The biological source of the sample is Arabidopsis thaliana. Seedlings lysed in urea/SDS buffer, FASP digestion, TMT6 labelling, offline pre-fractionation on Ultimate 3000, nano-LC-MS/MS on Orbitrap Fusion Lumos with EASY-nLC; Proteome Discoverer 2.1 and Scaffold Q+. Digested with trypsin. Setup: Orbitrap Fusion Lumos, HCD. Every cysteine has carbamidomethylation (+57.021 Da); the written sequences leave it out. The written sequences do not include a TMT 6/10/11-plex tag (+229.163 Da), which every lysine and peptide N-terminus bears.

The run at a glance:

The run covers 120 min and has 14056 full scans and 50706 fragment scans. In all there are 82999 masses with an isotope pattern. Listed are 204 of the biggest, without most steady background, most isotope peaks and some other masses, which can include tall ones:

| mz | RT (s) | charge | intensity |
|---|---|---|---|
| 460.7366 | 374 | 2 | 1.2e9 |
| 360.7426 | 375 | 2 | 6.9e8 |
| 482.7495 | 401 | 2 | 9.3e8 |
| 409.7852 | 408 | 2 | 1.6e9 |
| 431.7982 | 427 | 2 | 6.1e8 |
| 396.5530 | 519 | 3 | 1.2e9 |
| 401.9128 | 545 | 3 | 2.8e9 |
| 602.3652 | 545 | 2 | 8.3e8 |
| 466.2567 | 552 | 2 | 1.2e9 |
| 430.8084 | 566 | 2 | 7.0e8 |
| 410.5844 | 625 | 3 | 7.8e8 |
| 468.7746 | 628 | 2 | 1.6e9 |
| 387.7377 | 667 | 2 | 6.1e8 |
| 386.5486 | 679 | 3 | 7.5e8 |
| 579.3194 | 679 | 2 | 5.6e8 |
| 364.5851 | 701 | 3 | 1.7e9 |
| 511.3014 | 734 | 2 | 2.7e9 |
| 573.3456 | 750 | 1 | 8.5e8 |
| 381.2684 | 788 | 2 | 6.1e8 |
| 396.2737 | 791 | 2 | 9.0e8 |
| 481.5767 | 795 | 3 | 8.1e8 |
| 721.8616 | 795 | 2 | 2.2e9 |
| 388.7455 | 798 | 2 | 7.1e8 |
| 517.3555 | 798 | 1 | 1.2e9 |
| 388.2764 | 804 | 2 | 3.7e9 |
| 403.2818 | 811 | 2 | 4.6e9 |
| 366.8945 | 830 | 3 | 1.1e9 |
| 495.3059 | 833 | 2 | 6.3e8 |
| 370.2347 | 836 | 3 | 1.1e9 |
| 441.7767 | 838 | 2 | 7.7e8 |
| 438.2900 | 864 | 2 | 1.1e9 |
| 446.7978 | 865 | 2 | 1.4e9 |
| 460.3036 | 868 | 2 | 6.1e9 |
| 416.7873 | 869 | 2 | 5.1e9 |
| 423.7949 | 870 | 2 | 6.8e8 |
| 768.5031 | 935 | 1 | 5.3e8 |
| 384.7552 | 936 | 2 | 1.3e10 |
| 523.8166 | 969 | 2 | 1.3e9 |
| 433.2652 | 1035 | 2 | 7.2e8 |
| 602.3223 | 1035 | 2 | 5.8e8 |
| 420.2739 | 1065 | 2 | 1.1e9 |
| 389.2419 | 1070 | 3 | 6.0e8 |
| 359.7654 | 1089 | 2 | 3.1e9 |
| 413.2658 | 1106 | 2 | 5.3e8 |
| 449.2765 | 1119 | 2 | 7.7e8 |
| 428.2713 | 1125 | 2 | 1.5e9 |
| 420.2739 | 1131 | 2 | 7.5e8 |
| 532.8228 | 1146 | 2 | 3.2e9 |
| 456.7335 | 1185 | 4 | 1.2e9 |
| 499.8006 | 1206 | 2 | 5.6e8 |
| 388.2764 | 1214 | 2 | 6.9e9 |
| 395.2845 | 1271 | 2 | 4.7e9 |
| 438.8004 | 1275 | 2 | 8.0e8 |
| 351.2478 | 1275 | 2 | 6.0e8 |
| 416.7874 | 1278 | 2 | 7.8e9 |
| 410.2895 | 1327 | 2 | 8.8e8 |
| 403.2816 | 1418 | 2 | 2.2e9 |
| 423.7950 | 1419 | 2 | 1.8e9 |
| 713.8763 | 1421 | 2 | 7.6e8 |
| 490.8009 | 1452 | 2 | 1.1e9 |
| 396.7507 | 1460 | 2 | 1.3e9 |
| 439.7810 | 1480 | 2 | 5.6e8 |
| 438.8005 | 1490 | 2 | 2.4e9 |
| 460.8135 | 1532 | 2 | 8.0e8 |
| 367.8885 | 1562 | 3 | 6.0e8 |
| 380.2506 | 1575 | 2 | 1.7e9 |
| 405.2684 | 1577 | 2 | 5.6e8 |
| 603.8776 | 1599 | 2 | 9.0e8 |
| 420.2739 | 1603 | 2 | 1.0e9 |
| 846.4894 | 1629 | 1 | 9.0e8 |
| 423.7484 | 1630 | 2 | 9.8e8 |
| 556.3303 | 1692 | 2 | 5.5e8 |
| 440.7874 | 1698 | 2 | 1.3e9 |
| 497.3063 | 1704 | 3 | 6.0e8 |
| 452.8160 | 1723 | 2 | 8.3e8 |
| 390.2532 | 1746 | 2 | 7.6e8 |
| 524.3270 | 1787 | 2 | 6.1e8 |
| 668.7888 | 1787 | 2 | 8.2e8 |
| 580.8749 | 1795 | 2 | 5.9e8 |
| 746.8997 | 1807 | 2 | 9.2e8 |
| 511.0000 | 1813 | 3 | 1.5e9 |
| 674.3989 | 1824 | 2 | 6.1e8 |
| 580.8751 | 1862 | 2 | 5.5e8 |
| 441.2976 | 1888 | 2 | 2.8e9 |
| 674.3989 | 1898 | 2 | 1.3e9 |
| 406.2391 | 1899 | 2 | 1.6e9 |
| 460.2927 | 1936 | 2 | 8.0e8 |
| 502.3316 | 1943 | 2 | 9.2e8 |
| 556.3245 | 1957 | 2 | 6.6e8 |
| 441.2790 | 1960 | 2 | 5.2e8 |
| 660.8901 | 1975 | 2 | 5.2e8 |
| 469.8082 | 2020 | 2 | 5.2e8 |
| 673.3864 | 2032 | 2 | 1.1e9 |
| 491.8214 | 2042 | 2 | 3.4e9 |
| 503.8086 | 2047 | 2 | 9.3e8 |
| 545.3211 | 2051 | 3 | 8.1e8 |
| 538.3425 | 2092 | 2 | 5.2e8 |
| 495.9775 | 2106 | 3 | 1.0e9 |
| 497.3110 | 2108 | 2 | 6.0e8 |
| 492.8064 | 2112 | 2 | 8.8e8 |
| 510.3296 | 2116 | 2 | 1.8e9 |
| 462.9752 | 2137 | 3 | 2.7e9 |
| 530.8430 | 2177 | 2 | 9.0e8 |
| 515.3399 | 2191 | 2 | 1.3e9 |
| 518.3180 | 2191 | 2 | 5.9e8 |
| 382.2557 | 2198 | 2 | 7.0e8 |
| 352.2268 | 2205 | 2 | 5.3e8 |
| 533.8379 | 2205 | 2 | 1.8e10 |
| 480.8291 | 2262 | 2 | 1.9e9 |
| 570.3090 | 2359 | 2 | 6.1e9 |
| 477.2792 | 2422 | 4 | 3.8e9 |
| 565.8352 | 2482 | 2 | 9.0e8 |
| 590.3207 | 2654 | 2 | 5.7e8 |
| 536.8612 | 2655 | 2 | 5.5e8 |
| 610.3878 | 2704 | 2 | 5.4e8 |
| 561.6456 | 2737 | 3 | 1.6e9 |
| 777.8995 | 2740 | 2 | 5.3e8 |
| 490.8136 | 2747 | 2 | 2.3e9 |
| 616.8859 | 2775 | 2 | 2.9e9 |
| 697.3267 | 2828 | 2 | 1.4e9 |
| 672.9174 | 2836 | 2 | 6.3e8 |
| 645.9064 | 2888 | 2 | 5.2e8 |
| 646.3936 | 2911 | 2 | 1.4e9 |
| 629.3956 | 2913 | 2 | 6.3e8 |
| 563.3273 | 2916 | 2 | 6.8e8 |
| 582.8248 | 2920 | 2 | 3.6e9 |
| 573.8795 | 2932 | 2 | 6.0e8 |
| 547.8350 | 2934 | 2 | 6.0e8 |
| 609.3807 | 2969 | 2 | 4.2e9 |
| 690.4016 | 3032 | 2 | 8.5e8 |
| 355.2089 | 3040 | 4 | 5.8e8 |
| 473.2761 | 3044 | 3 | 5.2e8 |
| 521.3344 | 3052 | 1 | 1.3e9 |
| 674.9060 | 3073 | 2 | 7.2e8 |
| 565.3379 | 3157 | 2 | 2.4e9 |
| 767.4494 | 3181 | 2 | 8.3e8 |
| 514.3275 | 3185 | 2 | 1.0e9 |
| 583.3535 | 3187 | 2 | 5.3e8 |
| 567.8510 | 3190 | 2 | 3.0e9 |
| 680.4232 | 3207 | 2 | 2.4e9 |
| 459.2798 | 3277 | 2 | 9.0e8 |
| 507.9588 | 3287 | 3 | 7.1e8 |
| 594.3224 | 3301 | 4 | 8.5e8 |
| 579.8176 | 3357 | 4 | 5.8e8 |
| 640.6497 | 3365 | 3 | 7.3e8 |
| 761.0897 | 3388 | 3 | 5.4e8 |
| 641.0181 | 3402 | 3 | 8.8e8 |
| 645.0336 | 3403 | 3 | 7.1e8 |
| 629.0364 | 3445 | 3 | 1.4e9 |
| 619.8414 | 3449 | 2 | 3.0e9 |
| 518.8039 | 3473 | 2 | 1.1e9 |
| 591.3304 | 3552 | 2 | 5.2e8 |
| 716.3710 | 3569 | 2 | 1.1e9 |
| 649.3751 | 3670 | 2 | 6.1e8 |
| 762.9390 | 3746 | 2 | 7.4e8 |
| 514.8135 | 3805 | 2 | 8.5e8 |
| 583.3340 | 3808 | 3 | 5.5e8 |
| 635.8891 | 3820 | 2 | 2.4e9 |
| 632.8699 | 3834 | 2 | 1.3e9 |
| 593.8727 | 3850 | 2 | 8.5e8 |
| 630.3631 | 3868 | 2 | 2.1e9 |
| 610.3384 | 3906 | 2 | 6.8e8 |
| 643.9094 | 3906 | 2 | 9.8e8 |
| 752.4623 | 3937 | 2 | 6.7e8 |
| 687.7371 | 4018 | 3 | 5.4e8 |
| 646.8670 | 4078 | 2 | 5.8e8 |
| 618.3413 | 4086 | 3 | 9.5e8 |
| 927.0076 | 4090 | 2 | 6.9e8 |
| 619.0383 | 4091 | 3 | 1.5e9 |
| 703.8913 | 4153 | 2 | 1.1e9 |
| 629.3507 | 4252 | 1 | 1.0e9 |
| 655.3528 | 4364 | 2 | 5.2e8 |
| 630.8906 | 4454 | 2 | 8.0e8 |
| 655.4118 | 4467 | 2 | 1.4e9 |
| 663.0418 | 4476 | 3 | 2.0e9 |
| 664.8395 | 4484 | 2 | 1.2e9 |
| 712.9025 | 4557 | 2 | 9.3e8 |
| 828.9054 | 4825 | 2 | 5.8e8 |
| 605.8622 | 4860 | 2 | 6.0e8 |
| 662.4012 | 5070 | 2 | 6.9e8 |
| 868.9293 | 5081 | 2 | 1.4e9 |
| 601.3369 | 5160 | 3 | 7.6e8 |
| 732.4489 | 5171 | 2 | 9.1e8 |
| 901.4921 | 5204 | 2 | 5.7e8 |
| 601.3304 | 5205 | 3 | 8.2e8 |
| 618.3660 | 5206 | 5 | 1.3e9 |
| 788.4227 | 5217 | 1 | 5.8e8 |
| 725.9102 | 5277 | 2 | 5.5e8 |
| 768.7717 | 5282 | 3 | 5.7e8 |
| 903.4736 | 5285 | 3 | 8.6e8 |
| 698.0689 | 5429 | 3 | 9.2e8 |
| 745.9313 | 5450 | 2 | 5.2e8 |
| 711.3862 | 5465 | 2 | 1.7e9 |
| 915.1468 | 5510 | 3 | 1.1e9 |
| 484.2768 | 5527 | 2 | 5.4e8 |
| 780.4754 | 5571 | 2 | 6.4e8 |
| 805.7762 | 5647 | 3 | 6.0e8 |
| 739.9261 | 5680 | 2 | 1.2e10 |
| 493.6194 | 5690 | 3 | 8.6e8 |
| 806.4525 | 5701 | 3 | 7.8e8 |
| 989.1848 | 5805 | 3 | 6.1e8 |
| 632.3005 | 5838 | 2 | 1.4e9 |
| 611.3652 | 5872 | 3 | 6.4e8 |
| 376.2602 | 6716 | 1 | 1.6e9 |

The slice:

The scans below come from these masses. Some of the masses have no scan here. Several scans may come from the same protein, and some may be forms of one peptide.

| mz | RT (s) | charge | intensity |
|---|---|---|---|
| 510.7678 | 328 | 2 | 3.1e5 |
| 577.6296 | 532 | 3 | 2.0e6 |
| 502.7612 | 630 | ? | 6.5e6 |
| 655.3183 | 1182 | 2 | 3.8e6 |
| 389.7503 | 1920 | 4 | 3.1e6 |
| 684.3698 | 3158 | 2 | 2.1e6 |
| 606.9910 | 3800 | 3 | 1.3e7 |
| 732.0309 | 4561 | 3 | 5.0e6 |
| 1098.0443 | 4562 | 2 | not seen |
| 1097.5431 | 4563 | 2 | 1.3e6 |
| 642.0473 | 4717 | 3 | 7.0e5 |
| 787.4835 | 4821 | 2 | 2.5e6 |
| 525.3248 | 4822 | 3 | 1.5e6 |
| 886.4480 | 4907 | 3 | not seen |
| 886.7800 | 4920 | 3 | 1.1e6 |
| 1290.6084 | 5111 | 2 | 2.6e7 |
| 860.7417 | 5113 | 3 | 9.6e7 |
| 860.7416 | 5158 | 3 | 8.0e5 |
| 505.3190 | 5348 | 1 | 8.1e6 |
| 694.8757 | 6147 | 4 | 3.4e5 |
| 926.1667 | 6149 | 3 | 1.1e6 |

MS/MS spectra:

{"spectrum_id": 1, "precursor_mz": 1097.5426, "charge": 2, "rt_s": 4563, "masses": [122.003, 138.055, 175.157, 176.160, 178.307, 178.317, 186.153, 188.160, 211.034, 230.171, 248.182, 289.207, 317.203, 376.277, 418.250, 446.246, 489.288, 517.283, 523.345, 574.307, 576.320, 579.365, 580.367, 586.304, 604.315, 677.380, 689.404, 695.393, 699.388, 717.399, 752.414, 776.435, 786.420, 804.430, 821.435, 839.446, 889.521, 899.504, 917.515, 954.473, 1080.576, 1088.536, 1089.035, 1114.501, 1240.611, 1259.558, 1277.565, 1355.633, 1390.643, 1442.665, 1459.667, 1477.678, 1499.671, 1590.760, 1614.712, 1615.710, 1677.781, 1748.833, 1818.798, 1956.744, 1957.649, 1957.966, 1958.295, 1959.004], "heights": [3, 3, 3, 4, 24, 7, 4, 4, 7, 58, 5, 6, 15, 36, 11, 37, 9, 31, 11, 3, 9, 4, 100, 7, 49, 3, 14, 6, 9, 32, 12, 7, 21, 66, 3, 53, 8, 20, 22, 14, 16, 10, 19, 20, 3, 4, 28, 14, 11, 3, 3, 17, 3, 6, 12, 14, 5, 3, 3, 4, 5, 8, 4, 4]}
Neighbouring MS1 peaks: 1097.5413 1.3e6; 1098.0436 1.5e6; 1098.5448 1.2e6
Proposed peptide: SEASLSIYCDSGDGFK
P(correct): 0.99
Source protein: Tetratricopeptide repeat (TPR)-like superfamily protein (AN1_LOCUS497, A0A654E862)
Peaks accounted for:
580.367 y_3
804.430 b_6
230.171 cleaved tag
839.446 y_6
604.315 b_4
446.246 b_2
376.277 y_1
717.399 b_5
517.283 b_3
1277.565 y_9
917.515 b_7
786.420 b_6-H2O
899.504 b_7-H2O
1114.501 y_8
1089.035 precursor-NH3^2+
1477.678 y_11
1080.576 b_8
317.203 b_1
1615.710 b_13 M+1
689.404 a_5
954.473 y_7
1355.633 b_10
1614.712 b_13
752.414 y_5
418.250 a_2
1390.643 y_10
523.345 y_2
1088.536 precursor-H2O^2+
576.320 a_4
699.388 b_5-H2O
489.288 a_3
889.521 a_7
586.304 b_4-H2O
776.435 a_6
1590.760 y_12
289.207 a_1
695.393 y_4
1677.781 y_13
1259.558 y_9-H2O
1442.665 b_11
1818.798 b_15
821.435 y_6-H2O
1240.611 b_9
1459.667 y_11-H2O
677.380 y_4-H2O
1748.833 y_14

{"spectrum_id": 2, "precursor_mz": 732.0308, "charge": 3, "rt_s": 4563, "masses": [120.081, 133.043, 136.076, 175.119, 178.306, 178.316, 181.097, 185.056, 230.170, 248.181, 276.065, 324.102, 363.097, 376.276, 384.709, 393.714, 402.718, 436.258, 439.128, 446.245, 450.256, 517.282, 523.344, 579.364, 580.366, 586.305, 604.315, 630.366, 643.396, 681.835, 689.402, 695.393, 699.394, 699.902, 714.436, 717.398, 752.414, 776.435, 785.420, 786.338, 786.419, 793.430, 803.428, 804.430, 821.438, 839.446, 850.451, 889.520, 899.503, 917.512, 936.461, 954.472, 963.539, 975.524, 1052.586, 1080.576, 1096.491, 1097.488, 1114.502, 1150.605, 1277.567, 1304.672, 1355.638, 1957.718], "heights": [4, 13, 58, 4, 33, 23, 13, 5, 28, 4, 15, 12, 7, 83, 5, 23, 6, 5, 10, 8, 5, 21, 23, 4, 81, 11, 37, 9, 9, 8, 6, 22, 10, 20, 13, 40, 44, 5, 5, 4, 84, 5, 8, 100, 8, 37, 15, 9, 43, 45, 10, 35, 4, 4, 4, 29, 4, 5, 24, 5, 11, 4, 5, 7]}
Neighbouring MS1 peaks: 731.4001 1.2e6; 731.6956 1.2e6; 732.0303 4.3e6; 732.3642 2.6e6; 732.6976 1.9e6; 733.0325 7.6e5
Same neutral mass as scan 1, at another charge and at about the same time. Recurring here: that scan's y_2, y_3, y_4, y_5, y_6, y_7, y_8 and y_9.
Proposed peptide: SEASLSIYCDSGDGFK
P(correct): 0.99
Source protein: Tetratricopeptide repeat (TPR)-like superfamily protein (AN1_LOCUS497, A0A654E862)
Peaks accounted for:
804.430 b_6
786.419 b_6-H2O
376.276 y_1
580.366 y_3
136.076 imm. Y
917.512 b_7
752.414 y_5
899.503 b_7-H2O
717.398 b_5
839.446 y_6
604.315 b_4
954.472 y_7
1080.576 b_8
230.170 cleaved tag
1114.502 y_8
523.344 y_2
695.393 y_4
517.282 b_3
276.065 internal CD
133.043 imm. C(cam)
324.102 internal YC
1277.567 y_9
586.305 b_4-H2O
699.394 b_5-H2O
439.128 internal YCD
936.461 y_7-H2O
889.520 a_7
446.245 b_2
821.438 y_6-H2O
363.097 internal CDS
689.402 a_5
776.435 a_6
1097.488 y_8-H2O M+1
1355.638 b_10
120.081 imm. F
1052.586 a_8
1096.491 y_8-H2O

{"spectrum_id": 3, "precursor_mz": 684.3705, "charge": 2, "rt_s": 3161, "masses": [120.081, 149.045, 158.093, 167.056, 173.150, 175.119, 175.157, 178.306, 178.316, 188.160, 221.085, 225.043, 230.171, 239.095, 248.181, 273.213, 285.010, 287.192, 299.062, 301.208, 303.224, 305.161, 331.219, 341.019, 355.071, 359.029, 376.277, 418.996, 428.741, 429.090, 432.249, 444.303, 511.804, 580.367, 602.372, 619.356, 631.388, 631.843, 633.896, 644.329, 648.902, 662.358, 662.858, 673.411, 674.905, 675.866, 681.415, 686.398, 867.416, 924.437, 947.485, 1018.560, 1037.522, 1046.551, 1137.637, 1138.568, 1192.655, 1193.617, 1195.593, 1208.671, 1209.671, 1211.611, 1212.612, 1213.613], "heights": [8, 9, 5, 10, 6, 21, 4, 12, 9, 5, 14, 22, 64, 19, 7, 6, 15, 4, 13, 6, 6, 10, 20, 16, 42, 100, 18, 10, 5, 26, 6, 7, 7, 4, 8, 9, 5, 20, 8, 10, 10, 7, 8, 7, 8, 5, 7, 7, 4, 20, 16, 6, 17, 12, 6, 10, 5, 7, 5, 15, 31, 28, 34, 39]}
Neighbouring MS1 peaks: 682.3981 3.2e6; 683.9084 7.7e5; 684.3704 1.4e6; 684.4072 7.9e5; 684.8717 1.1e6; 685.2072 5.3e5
Proposed peptide: TIGTAGCGVFR
P(correct): 0.99
Source protein: Peroxidase 71 (PER71, Q43387)
Peaks accounted for:
230.171 cleaved tag
175.119 y_1
924.437 y_9
331.219 b_1
1037.522 y_10
947.485 b_8
1046.551 b_9
305.161 y_2-NH3
602.372 b_4
120.081 imm. F
1193.617 b_10
444.303 b_2
673.411 b_5
1018.560 a_9
303.224 a_1
158.093 y_1-NH3
867.416 y_8

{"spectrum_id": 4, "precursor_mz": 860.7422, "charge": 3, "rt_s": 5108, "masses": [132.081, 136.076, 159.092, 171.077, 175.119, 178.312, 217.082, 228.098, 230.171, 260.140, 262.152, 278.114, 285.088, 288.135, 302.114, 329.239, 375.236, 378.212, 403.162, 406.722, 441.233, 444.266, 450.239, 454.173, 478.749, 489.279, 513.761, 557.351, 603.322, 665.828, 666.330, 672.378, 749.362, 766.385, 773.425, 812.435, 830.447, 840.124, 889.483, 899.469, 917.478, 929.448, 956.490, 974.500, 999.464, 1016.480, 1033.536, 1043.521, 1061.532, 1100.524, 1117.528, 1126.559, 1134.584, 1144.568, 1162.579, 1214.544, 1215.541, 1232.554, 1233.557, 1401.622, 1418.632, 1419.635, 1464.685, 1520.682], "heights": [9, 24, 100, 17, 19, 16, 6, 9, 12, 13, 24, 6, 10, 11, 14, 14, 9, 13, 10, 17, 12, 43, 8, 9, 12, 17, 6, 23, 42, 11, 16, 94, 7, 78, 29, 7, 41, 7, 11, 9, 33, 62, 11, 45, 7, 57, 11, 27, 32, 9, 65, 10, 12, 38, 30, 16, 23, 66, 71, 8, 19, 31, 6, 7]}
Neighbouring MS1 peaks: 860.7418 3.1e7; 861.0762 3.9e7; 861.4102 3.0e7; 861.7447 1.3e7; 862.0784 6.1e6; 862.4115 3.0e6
Proposed peptide: VDLDTGSGSTWDTSYYNNLSR
P(correct): 0.99
Source protein: Peroxidase 71 (PER71, Q43387)
Peaks accounted for:
159.092 imm. W
672.378 b_4
766.385 y_6
1233.557 y_10 M+1
1232.554 y_10
1117.528 y_9
929.448 y_7
1016.480 y_8
974.500 b_8
444.266 b_2
603.322 y_5
830.447 b_6
1144.568 b_10-H2O
917.478 b_7
1061.532 b_9
1419.635 y_11 M+1
1162.579 b_10
773.425 b_5
1043.521 b_9-H2O
262.152 y_2
136.076 imm. Y
557.351 b_3
1215.541 y_10-H2O M+1
1418.632 y_11
175.119 y_1
489.279 y_4
1214.544 y_10-H2O
302.114 internal WD
329.239 b_1
260.140 internal TW-CO
1134.584 a_10
230.171 cleaved tag
1033.536 a_9
889.483 a_7
288.135 internal TW
956.490 b_8-H2O
403.162 internal TWD
375.236 y_3
899.469 b_7-H2O
1401.622 y_11-NH3
749.362 y_6-NH3
812.435 b_6-H2O
217.082 internal DT
278.114 internal YN

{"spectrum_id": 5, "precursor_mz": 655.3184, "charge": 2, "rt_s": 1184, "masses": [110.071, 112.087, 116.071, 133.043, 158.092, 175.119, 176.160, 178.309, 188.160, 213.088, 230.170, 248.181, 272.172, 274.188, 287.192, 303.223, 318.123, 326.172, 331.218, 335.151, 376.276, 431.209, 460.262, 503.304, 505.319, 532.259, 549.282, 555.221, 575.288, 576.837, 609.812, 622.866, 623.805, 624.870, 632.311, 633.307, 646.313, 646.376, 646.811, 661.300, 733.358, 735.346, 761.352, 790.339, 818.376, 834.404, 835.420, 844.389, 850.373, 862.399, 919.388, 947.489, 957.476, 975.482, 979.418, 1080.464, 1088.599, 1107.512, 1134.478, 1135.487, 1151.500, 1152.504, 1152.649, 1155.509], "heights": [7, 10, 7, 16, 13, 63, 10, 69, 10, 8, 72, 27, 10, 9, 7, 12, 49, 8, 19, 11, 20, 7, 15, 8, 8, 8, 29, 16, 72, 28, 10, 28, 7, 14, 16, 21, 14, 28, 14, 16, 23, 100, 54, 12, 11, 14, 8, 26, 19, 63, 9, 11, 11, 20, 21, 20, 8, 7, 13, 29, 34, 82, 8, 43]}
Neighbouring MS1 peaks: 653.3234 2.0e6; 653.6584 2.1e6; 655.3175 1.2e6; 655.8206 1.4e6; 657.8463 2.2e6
Proposed peptide: TEDGETLCR
P(correct): 0.99
Source protein: Tetratricopeptide repeat (TPR)-like superfamily protein (AN1_LOCUS497, A0A654E862)
Peaks accounted for:
735.346 y_6
230.170 cleaved tag
575.288 b_3
862.399 b_6
175.119 y_1
761.352 b_5
318.123 y_2-NH3
549.282 y_4
844.389 b_6-H2O
733.358 a_5
979.418 y_8
975.482 b_7
850.373 y_7
331.218 b_1
133.043 imm. C(cam)
661.300 y_5-NH3
632.311 b_4
460.262 b_2
646.811 precursor-H2O^2+ M+1
646.313 precursor-H2O^2+
834.404 a_6
158.092 y_1-NH3
303.223 a_1
957.476 b_7-H2O
947.489 a_7
335.151 y_2
112.087 imm. R-NH3
532.259 y_4-NH3
431.209 y_3-NH3

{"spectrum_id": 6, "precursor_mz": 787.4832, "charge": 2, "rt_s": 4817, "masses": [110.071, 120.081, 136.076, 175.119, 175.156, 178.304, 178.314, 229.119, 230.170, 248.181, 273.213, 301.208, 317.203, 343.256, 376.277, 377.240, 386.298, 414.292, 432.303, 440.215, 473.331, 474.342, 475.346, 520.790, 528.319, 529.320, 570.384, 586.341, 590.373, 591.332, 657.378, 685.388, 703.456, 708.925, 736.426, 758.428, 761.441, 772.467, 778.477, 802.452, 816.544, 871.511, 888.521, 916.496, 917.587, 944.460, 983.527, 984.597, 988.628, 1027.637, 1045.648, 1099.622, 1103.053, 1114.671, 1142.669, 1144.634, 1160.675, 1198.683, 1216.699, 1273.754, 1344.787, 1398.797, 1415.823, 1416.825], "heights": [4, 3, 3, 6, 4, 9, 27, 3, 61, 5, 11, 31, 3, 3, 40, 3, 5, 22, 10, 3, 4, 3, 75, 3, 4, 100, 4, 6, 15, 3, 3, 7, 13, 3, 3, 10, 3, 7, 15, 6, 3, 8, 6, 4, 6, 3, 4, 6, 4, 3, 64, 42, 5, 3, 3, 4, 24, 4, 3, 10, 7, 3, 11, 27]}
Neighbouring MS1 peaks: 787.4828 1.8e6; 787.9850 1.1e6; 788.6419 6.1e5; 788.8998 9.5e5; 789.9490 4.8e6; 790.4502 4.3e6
Proposed peptide: ALN[Deamidated]GATILDVK
P(correct): 0.99
Source protein: Phenazine biosynthesis PhzC/PhzF protein (At1g03210, A0A1P8ARL5)
Peaks accounted for:
529.320 b_3
475.346 y_2
1045.648 y_8
230.170 cleaved tag
1099.622 b_9
376.277 y_1
301.208 b_1
1160.675 y_9
414.292 b_2
590.373 y_3
778.477 precursor-H2O^2+
703.456 y_4
273.213 a_1
758.428 b_6
1273.754 y_10
871.511 b_7
586.341 b_4
917.587 y_6
984.597 b_8
386.298 a_2
988.628 y_7
1198.683 b_10
657.378 b_5
229.119 internal LN[Deamidated]
1027.637 y_8-H2O
816.544 y_5
1142.669 y_9-H2O

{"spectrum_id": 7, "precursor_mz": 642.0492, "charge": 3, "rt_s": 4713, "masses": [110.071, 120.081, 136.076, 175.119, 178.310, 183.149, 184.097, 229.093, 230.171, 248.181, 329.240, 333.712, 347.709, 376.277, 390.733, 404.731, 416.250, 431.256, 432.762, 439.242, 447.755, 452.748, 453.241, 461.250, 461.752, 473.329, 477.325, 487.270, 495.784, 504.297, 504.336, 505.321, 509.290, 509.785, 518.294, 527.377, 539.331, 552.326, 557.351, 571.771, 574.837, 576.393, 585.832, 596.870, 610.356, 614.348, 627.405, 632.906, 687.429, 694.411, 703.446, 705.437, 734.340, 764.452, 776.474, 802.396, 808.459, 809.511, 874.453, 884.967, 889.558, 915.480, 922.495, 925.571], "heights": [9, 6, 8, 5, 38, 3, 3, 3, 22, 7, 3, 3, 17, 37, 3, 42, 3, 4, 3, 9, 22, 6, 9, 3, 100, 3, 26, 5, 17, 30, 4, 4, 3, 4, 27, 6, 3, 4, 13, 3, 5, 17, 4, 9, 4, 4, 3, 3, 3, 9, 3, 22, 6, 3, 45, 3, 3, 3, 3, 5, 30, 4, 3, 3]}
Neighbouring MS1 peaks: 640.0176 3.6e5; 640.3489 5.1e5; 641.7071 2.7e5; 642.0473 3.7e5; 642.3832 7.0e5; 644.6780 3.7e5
Proposed peptide: VLDHNNIIAEVTK
P(correct): 0.99
Source protein: Cullin-3B (CUL3B, Q9C9L0)
Peaks accounted for:
461.752 b_6^2+
776.474 y_5
404.731 b_5^2+
376.277 y_1
889.558 y_6
518.294 b_7^2+
477.325 y_2
705.437 y_4
230.171 cleaved tag
576.393 y_3
347.709 b_4^2+
557.351 b_3
110.071 imm. H
453.241 b_6-NH3^2+
694.411 b_4
452.748 b_6-H2O^2+
574.837 b_8^2+
509.785 b_7-NH3^2+
610.356 b_9^2+
687.429 y_4-H2O
808.459 b_5
509.290 b_7-H2O^2+
229.093 internal NN
922.495 b_6
329.240 b_1

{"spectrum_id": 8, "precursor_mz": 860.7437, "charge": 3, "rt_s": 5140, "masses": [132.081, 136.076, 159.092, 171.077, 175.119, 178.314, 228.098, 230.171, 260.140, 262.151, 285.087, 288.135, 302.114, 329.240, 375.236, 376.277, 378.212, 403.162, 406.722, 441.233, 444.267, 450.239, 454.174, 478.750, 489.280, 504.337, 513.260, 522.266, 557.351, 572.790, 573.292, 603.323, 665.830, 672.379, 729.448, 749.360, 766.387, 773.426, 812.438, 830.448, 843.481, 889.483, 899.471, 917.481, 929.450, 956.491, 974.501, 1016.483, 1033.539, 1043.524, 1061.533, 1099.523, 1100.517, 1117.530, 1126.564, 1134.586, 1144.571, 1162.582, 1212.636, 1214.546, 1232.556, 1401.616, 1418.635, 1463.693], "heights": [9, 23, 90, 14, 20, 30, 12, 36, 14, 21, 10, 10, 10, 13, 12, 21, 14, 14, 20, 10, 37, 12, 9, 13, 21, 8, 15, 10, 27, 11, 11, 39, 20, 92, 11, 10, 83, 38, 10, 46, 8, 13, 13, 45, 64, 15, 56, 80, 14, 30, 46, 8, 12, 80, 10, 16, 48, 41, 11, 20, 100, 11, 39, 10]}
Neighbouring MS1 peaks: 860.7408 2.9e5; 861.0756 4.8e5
The same precursor as scan 4. The peaks in common include scan 4's y_4, y_5, y_6, y_7, y_8, y_9, y_10 and y_11.
Proposed peptide: VDLDTGSGSTWDTSYYNNLSR
P(correct): 0.99
Source protein: Peroxidase 71 (PER71, Q43387)
Peaks accounted for:
1232.556 y_10
672.379 b_4
159.092 imm. W
766.387 y_6
1016.483 y_8
1117.530 y_9
929.450 y_7
974.501 b_8
1144.571 b_10-H2O
830.448 b_6
1061.533 b_9
917.481 b_7
1162.582 b_10
1418.635 y_11
603.323 y_5
773.426 b_5
444.267 b_2
230.171 cleaved tag
1043.524 b_9-H2O
557.351 b_3
136.076 imm. Y
489.280 y_4
262.151 y_2
175.119 y_1
1214.546 y_10-H2O
1134.586 a_10
956.491 b_8-H2O
1033.539 a_9
260.140 internal TW-CO
403.162 internal TWD
899.471 b_7-H2O
889.483 a_7
329.240 b_1
375.236 y_3
1401.616 y_11-NH3
302.114 internal WD
812.438 b_6-H2O
288.135 internal TW
749.360 y_6-NH3
1463.693 b_12
1099.523 y_9-H2O

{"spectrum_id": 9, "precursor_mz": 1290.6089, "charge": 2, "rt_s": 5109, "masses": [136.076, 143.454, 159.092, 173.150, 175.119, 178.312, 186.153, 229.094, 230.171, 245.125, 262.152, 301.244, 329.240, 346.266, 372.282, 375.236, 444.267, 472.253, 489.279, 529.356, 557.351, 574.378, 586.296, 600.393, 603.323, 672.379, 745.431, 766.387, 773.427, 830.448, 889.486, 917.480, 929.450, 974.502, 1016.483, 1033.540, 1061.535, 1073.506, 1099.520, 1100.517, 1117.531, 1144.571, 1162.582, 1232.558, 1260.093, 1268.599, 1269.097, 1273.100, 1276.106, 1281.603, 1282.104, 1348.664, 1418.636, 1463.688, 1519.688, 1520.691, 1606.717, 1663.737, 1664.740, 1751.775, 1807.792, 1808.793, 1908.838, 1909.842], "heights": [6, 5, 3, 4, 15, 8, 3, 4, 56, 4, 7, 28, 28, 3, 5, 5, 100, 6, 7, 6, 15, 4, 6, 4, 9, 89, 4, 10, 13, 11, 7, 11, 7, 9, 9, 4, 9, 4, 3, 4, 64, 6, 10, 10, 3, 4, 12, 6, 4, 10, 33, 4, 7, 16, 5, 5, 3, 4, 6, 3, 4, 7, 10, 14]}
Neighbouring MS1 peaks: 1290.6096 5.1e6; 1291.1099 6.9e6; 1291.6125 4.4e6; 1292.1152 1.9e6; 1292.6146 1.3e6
The same neutral mass as scan 4, in a different charge state and at about the same time. Recurring here: scan 4's y_4, y_5, y_6, y_7, y_8, y_9, y_10 and y_11.
Proposed peptide: VDLDTGSGSTWDTSYYNNLSR
P(correct): 0.99
Source protein: Peroxidase 71 (PER71, Q43387)
Peaks accounted for:
444.267 b_2
672.379 b_4
1117.531 y_9
230.171 cleaved tag
1282.104 precursor-NH3^2+
301.244 a_1
329.240 b_1
1463.688 b_12
557.351 b_3
175.119 y_1
1909.842 y_17 M+1
773.427 b_5
830.448 b_6
917.480 b_7
1232.558 y_10
1162.582 b_10
1281.603 precursor-H2O^2+
766.387 y_6
1908.838 y_17
1061.535 b_9
1016.483 y_8
603.323 y_5
974.502 b_8
262.152 y_2
929.450 y_7
1418.636 y_11
1808.793 y_16 M+1
489.279 y_4
889.486 a_7
1144.571 b_10-H2O
586.296 y_5-NH3
472.253 y_4-NH3
529.356 a_3
1664.740 y_14 M+1
136.076 imm. Y
1520.691 y_12 M+1
1519.688 y_12
375.236 y_3
1807.792 y_16
1100.517 y_9-H2O M+1
1348.664 b_11
1663.737 y_14
745.431 a_5
1033.540 a_9
229.094 internal NN
245.125 y_2-NH3
159.092 imm. W
1099.520 y_9-H2O
1606.717 y_13

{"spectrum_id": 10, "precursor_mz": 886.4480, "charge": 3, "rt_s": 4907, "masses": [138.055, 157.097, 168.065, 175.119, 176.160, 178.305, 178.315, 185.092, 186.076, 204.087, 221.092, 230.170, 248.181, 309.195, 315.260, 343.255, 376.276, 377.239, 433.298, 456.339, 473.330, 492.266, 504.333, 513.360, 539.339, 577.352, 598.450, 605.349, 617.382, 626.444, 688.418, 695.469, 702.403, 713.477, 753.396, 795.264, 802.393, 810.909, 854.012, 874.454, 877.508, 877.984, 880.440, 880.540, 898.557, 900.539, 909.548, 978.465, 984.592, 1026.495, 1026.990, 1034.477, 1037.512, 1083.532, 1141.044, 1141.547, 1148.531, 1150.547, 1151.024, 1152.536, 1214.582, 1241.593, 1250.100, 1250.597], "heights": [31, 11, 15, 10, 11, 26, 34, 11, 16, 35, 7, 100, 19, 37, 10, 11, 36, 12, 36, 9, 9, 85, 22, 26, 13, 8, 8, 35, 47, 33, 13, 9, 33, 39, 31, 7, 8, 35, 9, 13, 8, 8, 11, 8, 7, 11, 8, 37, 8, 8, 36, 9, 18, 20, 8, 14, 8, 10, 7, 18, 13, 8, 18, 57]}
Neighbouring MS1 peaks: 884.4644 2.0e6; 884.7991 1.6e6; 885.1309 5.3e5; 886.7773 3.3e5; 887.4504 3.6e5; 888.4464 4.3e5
Proposed peptide: FDLPGYDDKNCGDYYK
P(correct): 0.99
Source protein: Tetratricopeptide repeat (TPR)-like superfamily protein (AN1_LOCUS497, A0A654E862)
Peaks accounted for:
230.170 cleaved tag
492.266 b_2
978.465 b_13^2+
1026.990 y_13^2+
376.276 y_1
605.349 b_3
810.909 y_9^2+
702.403 b_4
753.396 y_8^2+
1083.532 y_14^2+
1037.512 b_7
1152.536 b_8
1141.547 y_15^2+ M+1
874.454 y_5
539.339 y_2
377.239 b_1
880.440 precursor-H2O^3+
1034.477 y_6
1141.044 y_15^2+
1148.531 y_7
802.393 y_9-NH3^2+
577.352 a_3

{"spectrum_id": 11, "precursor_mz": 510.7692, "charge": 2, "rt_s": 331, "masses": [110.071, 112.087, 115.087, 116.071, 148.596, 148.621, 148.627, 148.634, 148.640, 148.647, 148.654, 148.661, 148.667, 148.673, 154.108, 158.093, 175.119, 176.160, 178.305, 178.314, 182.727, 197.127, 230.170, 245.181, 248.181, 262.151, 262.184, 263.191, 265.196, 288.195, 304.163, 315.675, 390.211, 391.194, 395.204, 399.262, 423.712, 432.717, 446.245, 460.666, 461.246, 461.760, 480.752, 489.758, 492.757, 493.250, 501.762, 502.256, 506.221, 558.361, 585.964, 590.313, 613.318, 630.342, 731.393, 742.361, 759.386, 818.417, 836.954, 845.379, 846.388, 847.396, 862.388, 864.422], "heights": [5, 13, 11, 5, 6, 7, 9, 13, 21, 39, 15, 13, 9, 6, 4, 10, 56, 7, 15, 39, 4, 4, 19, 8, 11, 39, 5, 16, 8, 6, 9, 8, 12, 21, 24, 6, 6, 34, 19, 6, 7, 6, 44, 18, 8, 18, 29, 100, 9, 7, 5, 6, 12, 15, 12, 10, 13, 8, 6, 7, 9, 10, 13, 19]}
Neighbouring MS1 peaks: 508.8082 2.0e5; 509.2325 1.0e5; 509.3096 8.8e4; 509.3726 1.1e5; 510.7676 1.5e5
Proposed peptide: unidentified

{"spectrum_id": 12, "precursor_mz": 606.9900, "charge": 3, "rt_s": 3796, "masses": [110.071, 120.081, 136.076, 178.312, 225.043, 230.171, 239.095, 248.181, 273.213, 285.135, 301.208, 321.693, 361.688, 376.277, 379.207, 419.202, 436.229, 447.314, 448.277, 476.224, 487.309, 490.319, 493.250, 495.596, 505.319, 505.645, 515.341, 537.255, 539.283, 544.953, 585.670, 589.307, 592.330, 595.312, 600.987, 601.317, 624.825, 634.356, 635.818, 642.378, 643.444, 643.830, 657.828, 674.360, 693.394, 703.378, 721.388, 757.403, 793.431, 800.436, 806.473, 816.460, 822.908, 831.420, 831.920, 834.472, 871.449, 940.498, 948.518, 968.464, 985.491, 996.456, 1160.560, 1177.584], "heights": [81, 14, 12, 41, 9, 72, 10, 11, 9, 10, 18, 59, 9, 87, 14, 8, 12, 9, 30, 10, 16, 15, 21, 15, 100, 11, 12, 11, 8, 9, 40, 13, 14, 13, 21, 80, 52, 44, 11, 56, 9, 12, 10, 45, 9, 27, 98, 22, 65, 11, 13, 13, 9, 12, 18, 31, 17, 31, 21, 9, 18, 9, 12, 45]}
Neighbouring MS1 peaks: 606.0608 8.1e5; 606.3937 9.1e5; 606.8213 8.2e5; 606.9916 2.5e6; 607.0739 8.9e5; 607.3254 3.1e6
Proposed peptide: AFWSINNDHEK
P(correct): 0.99
Source protein: Tetratricopeptide repeat (TPR)-like superfamily protein (AN1_LOCUS497, A0A654E862)
Peaks accounted for:
505.319 y_2
721.388 b_4
376.277 y_1
110.071 imm. H
601.317 precursor-NH3^3+
230.171 cleaved tag
321.693 y_3^2+
642.378 y_3
1177.584 b_8
634.356 b_3
834.472 b_5
448.277 b_2
703.378 b_4-H2O
757.403 y_4
948.518 b_6
600.987 precursor-H2O^3+
493.250 y_6^2+
985.491 y_6
301.208 b_1
871.449 y_5
487.309 y_2-H2O
379.207 y_4^2+
120.081 imm. F
816.460 b_5-H2O
806.473 a_5
436.229 y_5^2+
1160.560 b_8-NH3
657.828 b_9^2+
693.394 a_4
968.464 y_6-NH3
273.213 a_1

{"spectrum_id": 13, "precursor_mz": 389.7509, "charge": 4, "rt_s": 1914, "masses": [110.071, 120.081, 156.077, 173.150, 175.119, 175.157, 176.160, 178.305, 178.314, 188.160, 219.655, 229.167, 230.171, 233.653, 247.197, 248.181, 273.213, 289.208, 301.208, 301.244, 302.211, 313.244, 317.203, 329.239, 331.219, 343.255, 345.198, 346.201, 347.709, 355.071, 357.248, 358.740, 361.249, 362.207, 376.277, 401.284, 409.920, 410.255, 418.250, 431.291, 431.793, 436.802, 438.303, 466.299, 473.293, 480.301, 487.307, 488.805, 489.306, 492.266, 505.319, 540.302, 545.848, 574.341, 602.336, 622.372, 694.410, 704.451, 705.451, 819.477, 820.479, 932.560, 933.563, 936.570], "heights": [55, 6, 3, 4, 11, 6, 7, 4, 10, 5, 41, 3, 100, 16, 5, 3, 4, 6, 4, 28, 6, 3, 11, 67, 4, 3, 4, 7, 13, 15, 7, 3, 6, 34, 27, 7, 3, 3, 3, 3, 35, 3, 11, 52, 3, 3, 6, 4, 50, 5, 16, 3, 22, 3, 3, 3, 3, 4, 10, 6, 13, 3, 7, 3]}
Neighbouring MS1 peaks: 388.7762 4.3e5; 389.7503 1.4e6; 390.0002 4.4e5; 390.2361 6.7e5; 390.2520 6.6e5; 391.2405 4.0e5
Proposed peptide: VHLDKEK
P(correct): 0.98
Source protein: Phenazine biosynthesis PhzC/PhzF protein (At1g03210, A0A1P8ARL5)
Peaks accounted for:
230.171 cleaved tag
329.239 b_1
110.071 imm. H
466.299 b_2
489.306 y_4^2+
431.793 y_3^2+
301.244 a_1
376.277 y_1
545.848 y_5^2+
233.653 b_2^2+
505.319 y_2
347.709 b_4^2+
438.303 a_2
487.307 y_2-H2O
480.301 y_4-H2O^2+
410.255 y_6^3+ M+1
473.293 internal DK
602.336 internal DKE
409.920 y_6^3+
694.410 b_4

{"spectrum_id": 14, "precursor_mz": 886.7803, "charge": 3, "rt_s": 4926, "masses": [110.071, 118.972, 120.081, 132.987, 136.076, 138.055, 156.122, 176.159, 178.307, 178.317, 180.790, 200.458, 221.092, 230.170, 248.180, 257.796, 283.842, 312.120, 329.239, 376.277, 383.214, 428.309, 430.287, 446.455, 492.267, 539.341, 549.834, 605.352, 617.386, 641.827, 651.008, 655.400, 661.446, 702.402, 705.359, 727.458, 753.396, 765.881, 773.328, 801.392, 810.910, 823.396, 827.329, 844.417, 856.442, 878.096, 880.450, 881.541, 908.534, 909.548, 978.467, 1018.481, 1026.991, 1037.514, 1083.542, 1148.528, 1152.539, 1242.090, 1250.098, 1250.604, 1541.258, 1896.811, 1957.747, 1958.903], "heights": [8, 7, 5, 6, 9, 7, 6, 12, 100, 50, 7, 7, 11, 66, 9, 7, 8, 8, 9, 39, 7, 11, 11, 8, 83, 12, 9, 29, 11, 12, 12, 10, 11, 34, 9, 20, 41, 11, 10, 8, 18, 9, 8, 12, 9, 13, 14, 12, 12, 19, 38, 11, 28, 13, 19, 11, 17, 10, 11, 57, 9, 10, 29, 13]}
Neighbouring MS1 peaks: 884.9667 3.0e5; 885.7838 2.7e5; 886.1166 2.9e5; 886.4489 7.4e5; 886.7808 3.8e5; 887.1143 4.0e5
Proposed peptide: FDLPGYDDKNCGDYYK selected as M+1
P(correct): 0.99
Source protein: Tetratricopeptide repeat (TPR)-like superfamily protein (AN1_LOCUS497, A0A654E862)
Peaks accounted for:
492.267 b_2
230.170 cleaved tag
753.396 y_8^2+
376.277 y_1
978.467 b_13^2+
702.402 b_4
605.352 b_3
1026.991 y_13^2+
1083.542 y_14^2+
810.910 y_9^2+
1152.539 b_8
880.450 precursor-H2O^3+
1037.514 b_7
539.341 y_2
1018.481 y_13-NH3^2+
1148.528 y_7
856.442 y_5-H2O
136.076 imm. Y
120.081 imm. F

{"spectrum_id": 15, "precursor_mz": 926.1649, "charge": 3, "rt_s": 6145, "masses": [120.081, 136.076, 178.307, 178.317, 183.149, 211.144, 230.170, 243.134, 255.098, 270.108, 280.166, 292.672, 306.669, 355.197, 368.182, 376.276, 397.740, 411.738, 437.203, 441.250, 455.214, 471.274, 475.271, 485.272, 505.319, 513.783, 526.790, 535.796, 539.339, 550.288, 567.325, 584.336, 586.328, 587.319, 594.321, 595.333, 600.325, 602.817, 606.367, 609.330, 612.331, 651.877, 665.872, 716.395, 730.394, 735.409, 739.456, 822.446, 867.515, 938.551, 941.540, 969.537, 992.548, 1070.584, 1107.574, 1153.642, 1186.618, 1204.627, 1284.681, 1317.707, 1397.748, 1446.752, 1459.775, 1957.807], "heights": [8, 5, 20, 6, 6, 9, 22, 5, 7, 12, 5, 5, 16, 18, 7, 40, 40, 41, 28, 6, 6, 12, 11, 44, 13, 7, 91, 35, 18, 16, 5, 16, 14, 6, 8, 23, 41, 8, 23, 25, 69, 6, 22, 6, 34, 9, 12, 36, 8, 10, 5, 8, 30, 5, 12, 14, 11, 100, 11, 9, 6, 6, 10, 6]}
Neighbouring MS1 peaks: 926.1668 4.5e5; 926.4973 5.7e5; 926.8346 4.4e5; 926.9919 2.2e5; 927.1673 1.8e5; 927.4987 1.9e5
Proposed peptide: ASSHPLFTFLEIPDGLSETEK
P(correct): 0.99
Source protein: UDP-glycosyltransferase 76C5 (UGT76C5, Q9FI97)
Peaks accounted for:
1204.627 y_9
526.790 b_8-H2O^2+
612.331 b_4
485.272 b_7^2+
600.325 b_9-H2O^2+
411.738 b_6^2+
376.276 y_1
822.446 y_5
535.796 b_8^2+
730.394 b_11^2+
992.548 y_7
609.330 b_9^2+
606.367 y_3
230.170 cleaved tag
665.872 b_10^2+
355.197 b_5^2+
306.669 b_4^2+
584.336 a_4
505.319 y_2
1107.574 y_8
270.108 internal PDG
1186.618 y_9-H2O
475.271 b_3
1459.775 b_11
735.409 y_4
211.144 internal PL
1317.707 y_10
969.537 b_7
594.321 b_4-H2O
602.817 y_9^2+
120.081 imm. F
455.214 internal EIPD
183.149 internal PL-CO
1446.752 y_11
1070.584 b_8
941.540 a_7
243.134 internal LE

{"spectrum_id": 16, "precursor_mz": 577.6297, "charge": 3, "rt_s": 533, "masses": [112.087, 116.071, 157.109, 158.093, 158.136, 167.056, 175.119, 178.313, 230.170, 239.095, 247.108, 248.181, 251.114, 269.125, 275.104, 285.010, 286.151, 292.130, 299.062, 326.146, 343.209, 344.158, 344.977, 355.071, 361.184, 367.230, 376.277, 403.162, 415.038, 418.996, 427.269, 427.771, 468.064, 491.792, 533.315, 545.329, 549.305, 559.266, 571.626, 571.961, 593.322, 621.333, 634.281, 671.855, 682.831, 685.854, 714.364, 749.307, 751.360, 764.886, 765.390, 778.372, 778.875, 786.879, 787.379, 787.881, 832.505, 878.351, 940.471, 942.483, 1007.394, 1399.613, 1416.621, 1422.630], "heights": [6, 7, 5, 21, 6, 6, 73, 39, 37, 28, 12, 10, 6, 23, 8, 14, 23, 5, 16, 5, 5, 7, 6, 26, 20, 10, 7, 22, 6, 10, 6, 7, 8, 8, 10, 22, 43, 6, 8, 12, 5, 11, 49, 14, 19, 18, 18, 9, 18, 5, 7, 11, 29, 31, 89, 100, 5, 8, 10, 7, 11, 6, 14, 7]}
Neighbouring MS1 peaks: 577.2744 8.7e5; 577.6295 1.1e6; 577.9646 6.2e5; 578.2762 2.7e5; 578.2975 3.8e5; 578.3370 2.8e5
Proposed peptide: HKEEDSGEGER
P(correct): 0.99
Source protein: Tetratricopeptide repeat (TPR)-like superfamily protein (AN1_LOCUS497, A0A654E862)
Peaks accounted for:
175.119 y_1
634.281 y_6
549.305 b_5^2+
230.170 cleaved tag
286.151 y_2-H2O
158.093 y_1-NH3
361.184 y_3
682.831 y_10^2+
685.854 b_8^2+
714.364 b_9^2+
571.961 precursor-H2O^3+ M+1
1007.394 y_9
621.333 b_7^2+
367.230 b_1
749.307 y_7
571.626 precursor-H2O^3+
491.792 b_4^2+
878.351 y_8
427.771 b_3^2+ M+1
344.158 y_3-NH3
427.269 b_3^2+
112.087 imm. R-NH3
157.109 y_1-H2O

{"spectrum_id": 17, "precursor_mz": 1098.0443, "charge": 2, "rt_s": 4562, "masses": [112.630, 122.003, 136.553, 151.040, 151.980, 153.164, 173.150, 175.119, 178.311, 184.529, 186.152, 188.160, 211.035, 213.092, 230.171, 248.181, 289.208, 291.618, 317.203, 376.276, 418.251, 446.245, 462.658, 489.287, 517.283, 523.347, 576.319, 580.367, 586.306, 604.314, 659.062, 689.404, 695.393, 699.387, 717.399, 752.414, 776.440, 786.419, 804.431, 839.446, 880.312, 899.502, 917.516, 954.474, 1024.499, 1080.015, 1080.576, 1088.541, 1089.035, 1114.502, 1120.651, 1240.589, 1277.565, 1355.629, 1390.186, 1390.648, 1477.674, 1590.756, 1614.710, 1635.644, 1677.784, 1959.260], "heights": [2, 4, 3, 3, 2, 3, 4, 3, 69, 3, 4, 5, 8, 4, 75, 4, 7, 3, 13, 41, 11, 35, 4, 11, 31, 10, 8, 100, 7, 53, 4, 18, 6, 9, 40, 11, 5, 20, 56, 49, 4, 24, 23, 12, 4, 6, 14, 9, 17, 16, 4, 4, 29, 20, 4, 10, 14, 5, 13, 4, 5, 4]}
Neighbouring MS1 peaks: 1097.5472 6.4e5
Proposed peptide: SEASLSIYCDSGDGFK selected as M+1
P(correct): 0.99
Source protein: Tetratricopeptide repeat (TPR)-like superfamily protein (AN1_LOCUS497, A0A654E862)
Peaks accounted for:
580.367 y_3
230.171 cleaved tag
804.431 b_6
604.314 b_4
839.446 y_6
376.276 y_1
717.399 b_5
446.245 b_2
517.283 b_3
1277.565 y_9
899.502 b_7-H2O
917.516 b_7
1355.629 b_10
786.419 b_6-H2O
689.404 a_5
1089.035 precursor-NH3^2+
1114.502 y_8
1080.576 b_8
1477.674 y_11
1614.710 b_13
317.203 b_1
954.474 y_7
418.251 a_2
489.287 a_3
752.414 y_5
523.347 y_2
1390.648 y_10
1088.541 precursor-H2O^2+
699.387 b_5-H2O
576.319 a_4
586.306 b_4-H2O
289.208 a_1
695.393 y_4
1590.756 y_12
1677.784 y_13
776.440 a_6

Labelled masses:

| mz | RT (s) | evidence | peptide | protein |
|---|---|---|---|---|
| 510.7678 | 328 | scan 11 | no label | - |
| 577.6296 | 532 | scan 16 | HKEEDSGEGER | Tetratricopeptide repeat (TPR)-like superfamily protein (A0A654E862) |
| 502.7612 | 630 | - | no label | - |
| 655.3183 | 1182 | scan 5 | TEDGETLCR | Tetratricopeptide repeat (TPR)-like superfamily protein (A0A654E862) |
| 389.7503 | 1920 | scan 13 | VHLDKEK | Phenazine biosynthesis PhzC/PhzF protein (A0A1P8ARL5) |
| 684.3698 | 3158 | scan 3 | TIGTAGCGVFR | PER71 |
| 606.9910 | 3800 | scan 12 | AFWSINNDHEK | Tetratricopeptide repeat (TPR)-like superfamily protein (A0A654E862) |
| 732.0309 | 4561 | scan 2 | SEASLSIYCDSGDGFK | Tetratricopeptide repeat (TPR)-like superfamily protein (A0A654E862) |
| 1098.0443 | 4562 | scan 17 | SEASLSIYCDSGDGFK selected as M+1 | Tetratricopeptide repeat (TPR)-like superfamily protein (A0A654E862) |
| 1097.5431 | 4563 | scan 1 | SEASLSIYCDSGDGFK | Tetratricopeptide repeat (TPR)-like superfamily protein (A0A654E862) |
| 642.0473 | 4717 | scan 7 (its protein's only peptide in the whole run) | VLDHNNIIAEVTK | CUL3B (rests on one peptide) |
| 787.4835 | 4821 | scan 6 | ALN[Deamidated]GATILDVK | Phenazine biosynthesis PhzC/PhzF protein (A0A1P8ARL5) |
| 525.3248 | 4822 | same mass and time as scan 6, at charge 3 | ALN[Deamidated]GATILDVK | Phenazine biosynthesis PhzC/PhzF protein (A0A1P8ARL5) |
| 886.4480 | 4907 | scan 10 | FDLPGYDDKNCGDYYK | Tetratricopeptide repeat (TPR)-like superfamily protein (A0A654E862) |
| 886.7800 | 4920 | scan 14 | FDLPGYDDKNCGDYYK selected as M+1 | Tetratricopeptide repeat (TPR)-like superfamily protein (A0A654E862) |
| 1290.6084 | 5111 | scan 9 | VDLDTGSGSTWDTSYYNNLSR | PER71 |
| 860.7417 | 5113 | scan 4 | VDLDTGSGSTWDTSYYNNLSR | PER71 |
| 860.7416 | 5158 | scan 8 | VDLDTGSGSTWDTSYYNNLSR | PER71 |
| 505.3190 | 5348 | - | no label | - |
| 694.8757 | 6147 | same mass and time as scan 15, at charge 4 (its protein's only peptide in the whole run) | ASSHPLFTFLEIPDGLSETEK | UGT76C5 (rests on one peptide) |
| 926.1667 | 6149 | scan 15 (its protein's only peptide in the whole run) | ASSHPLFTFLEIPDGLSETEK | UGT76C5 (rests on one peptide) |

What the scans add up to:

- Scans 1, 2, 5, 10, 12, 14, 16 and 17: 5 peptides of Tetratricopeptide repeat (TPR)-like superfamily protein (AN1_LOCUS497, A0A654E862). These scans cover residues 4-19, 51-61, 111-126, 262-270 and 274-284 of its 315 residues.
- Scans 3, 4, 8 and 9: 2 peptides of Peroxidase 71 (PER71, Q43387). These scans cover residues 198-208 and 245-265 of its 328 residues.
- Scans 6 and 13: 2 peptides of Phenazine biosynthesis PhzC/PhzF protein (At1g03210, A0A1P8ARL5). These scans cover residues 152-162 and 289-295 of its 314 residues.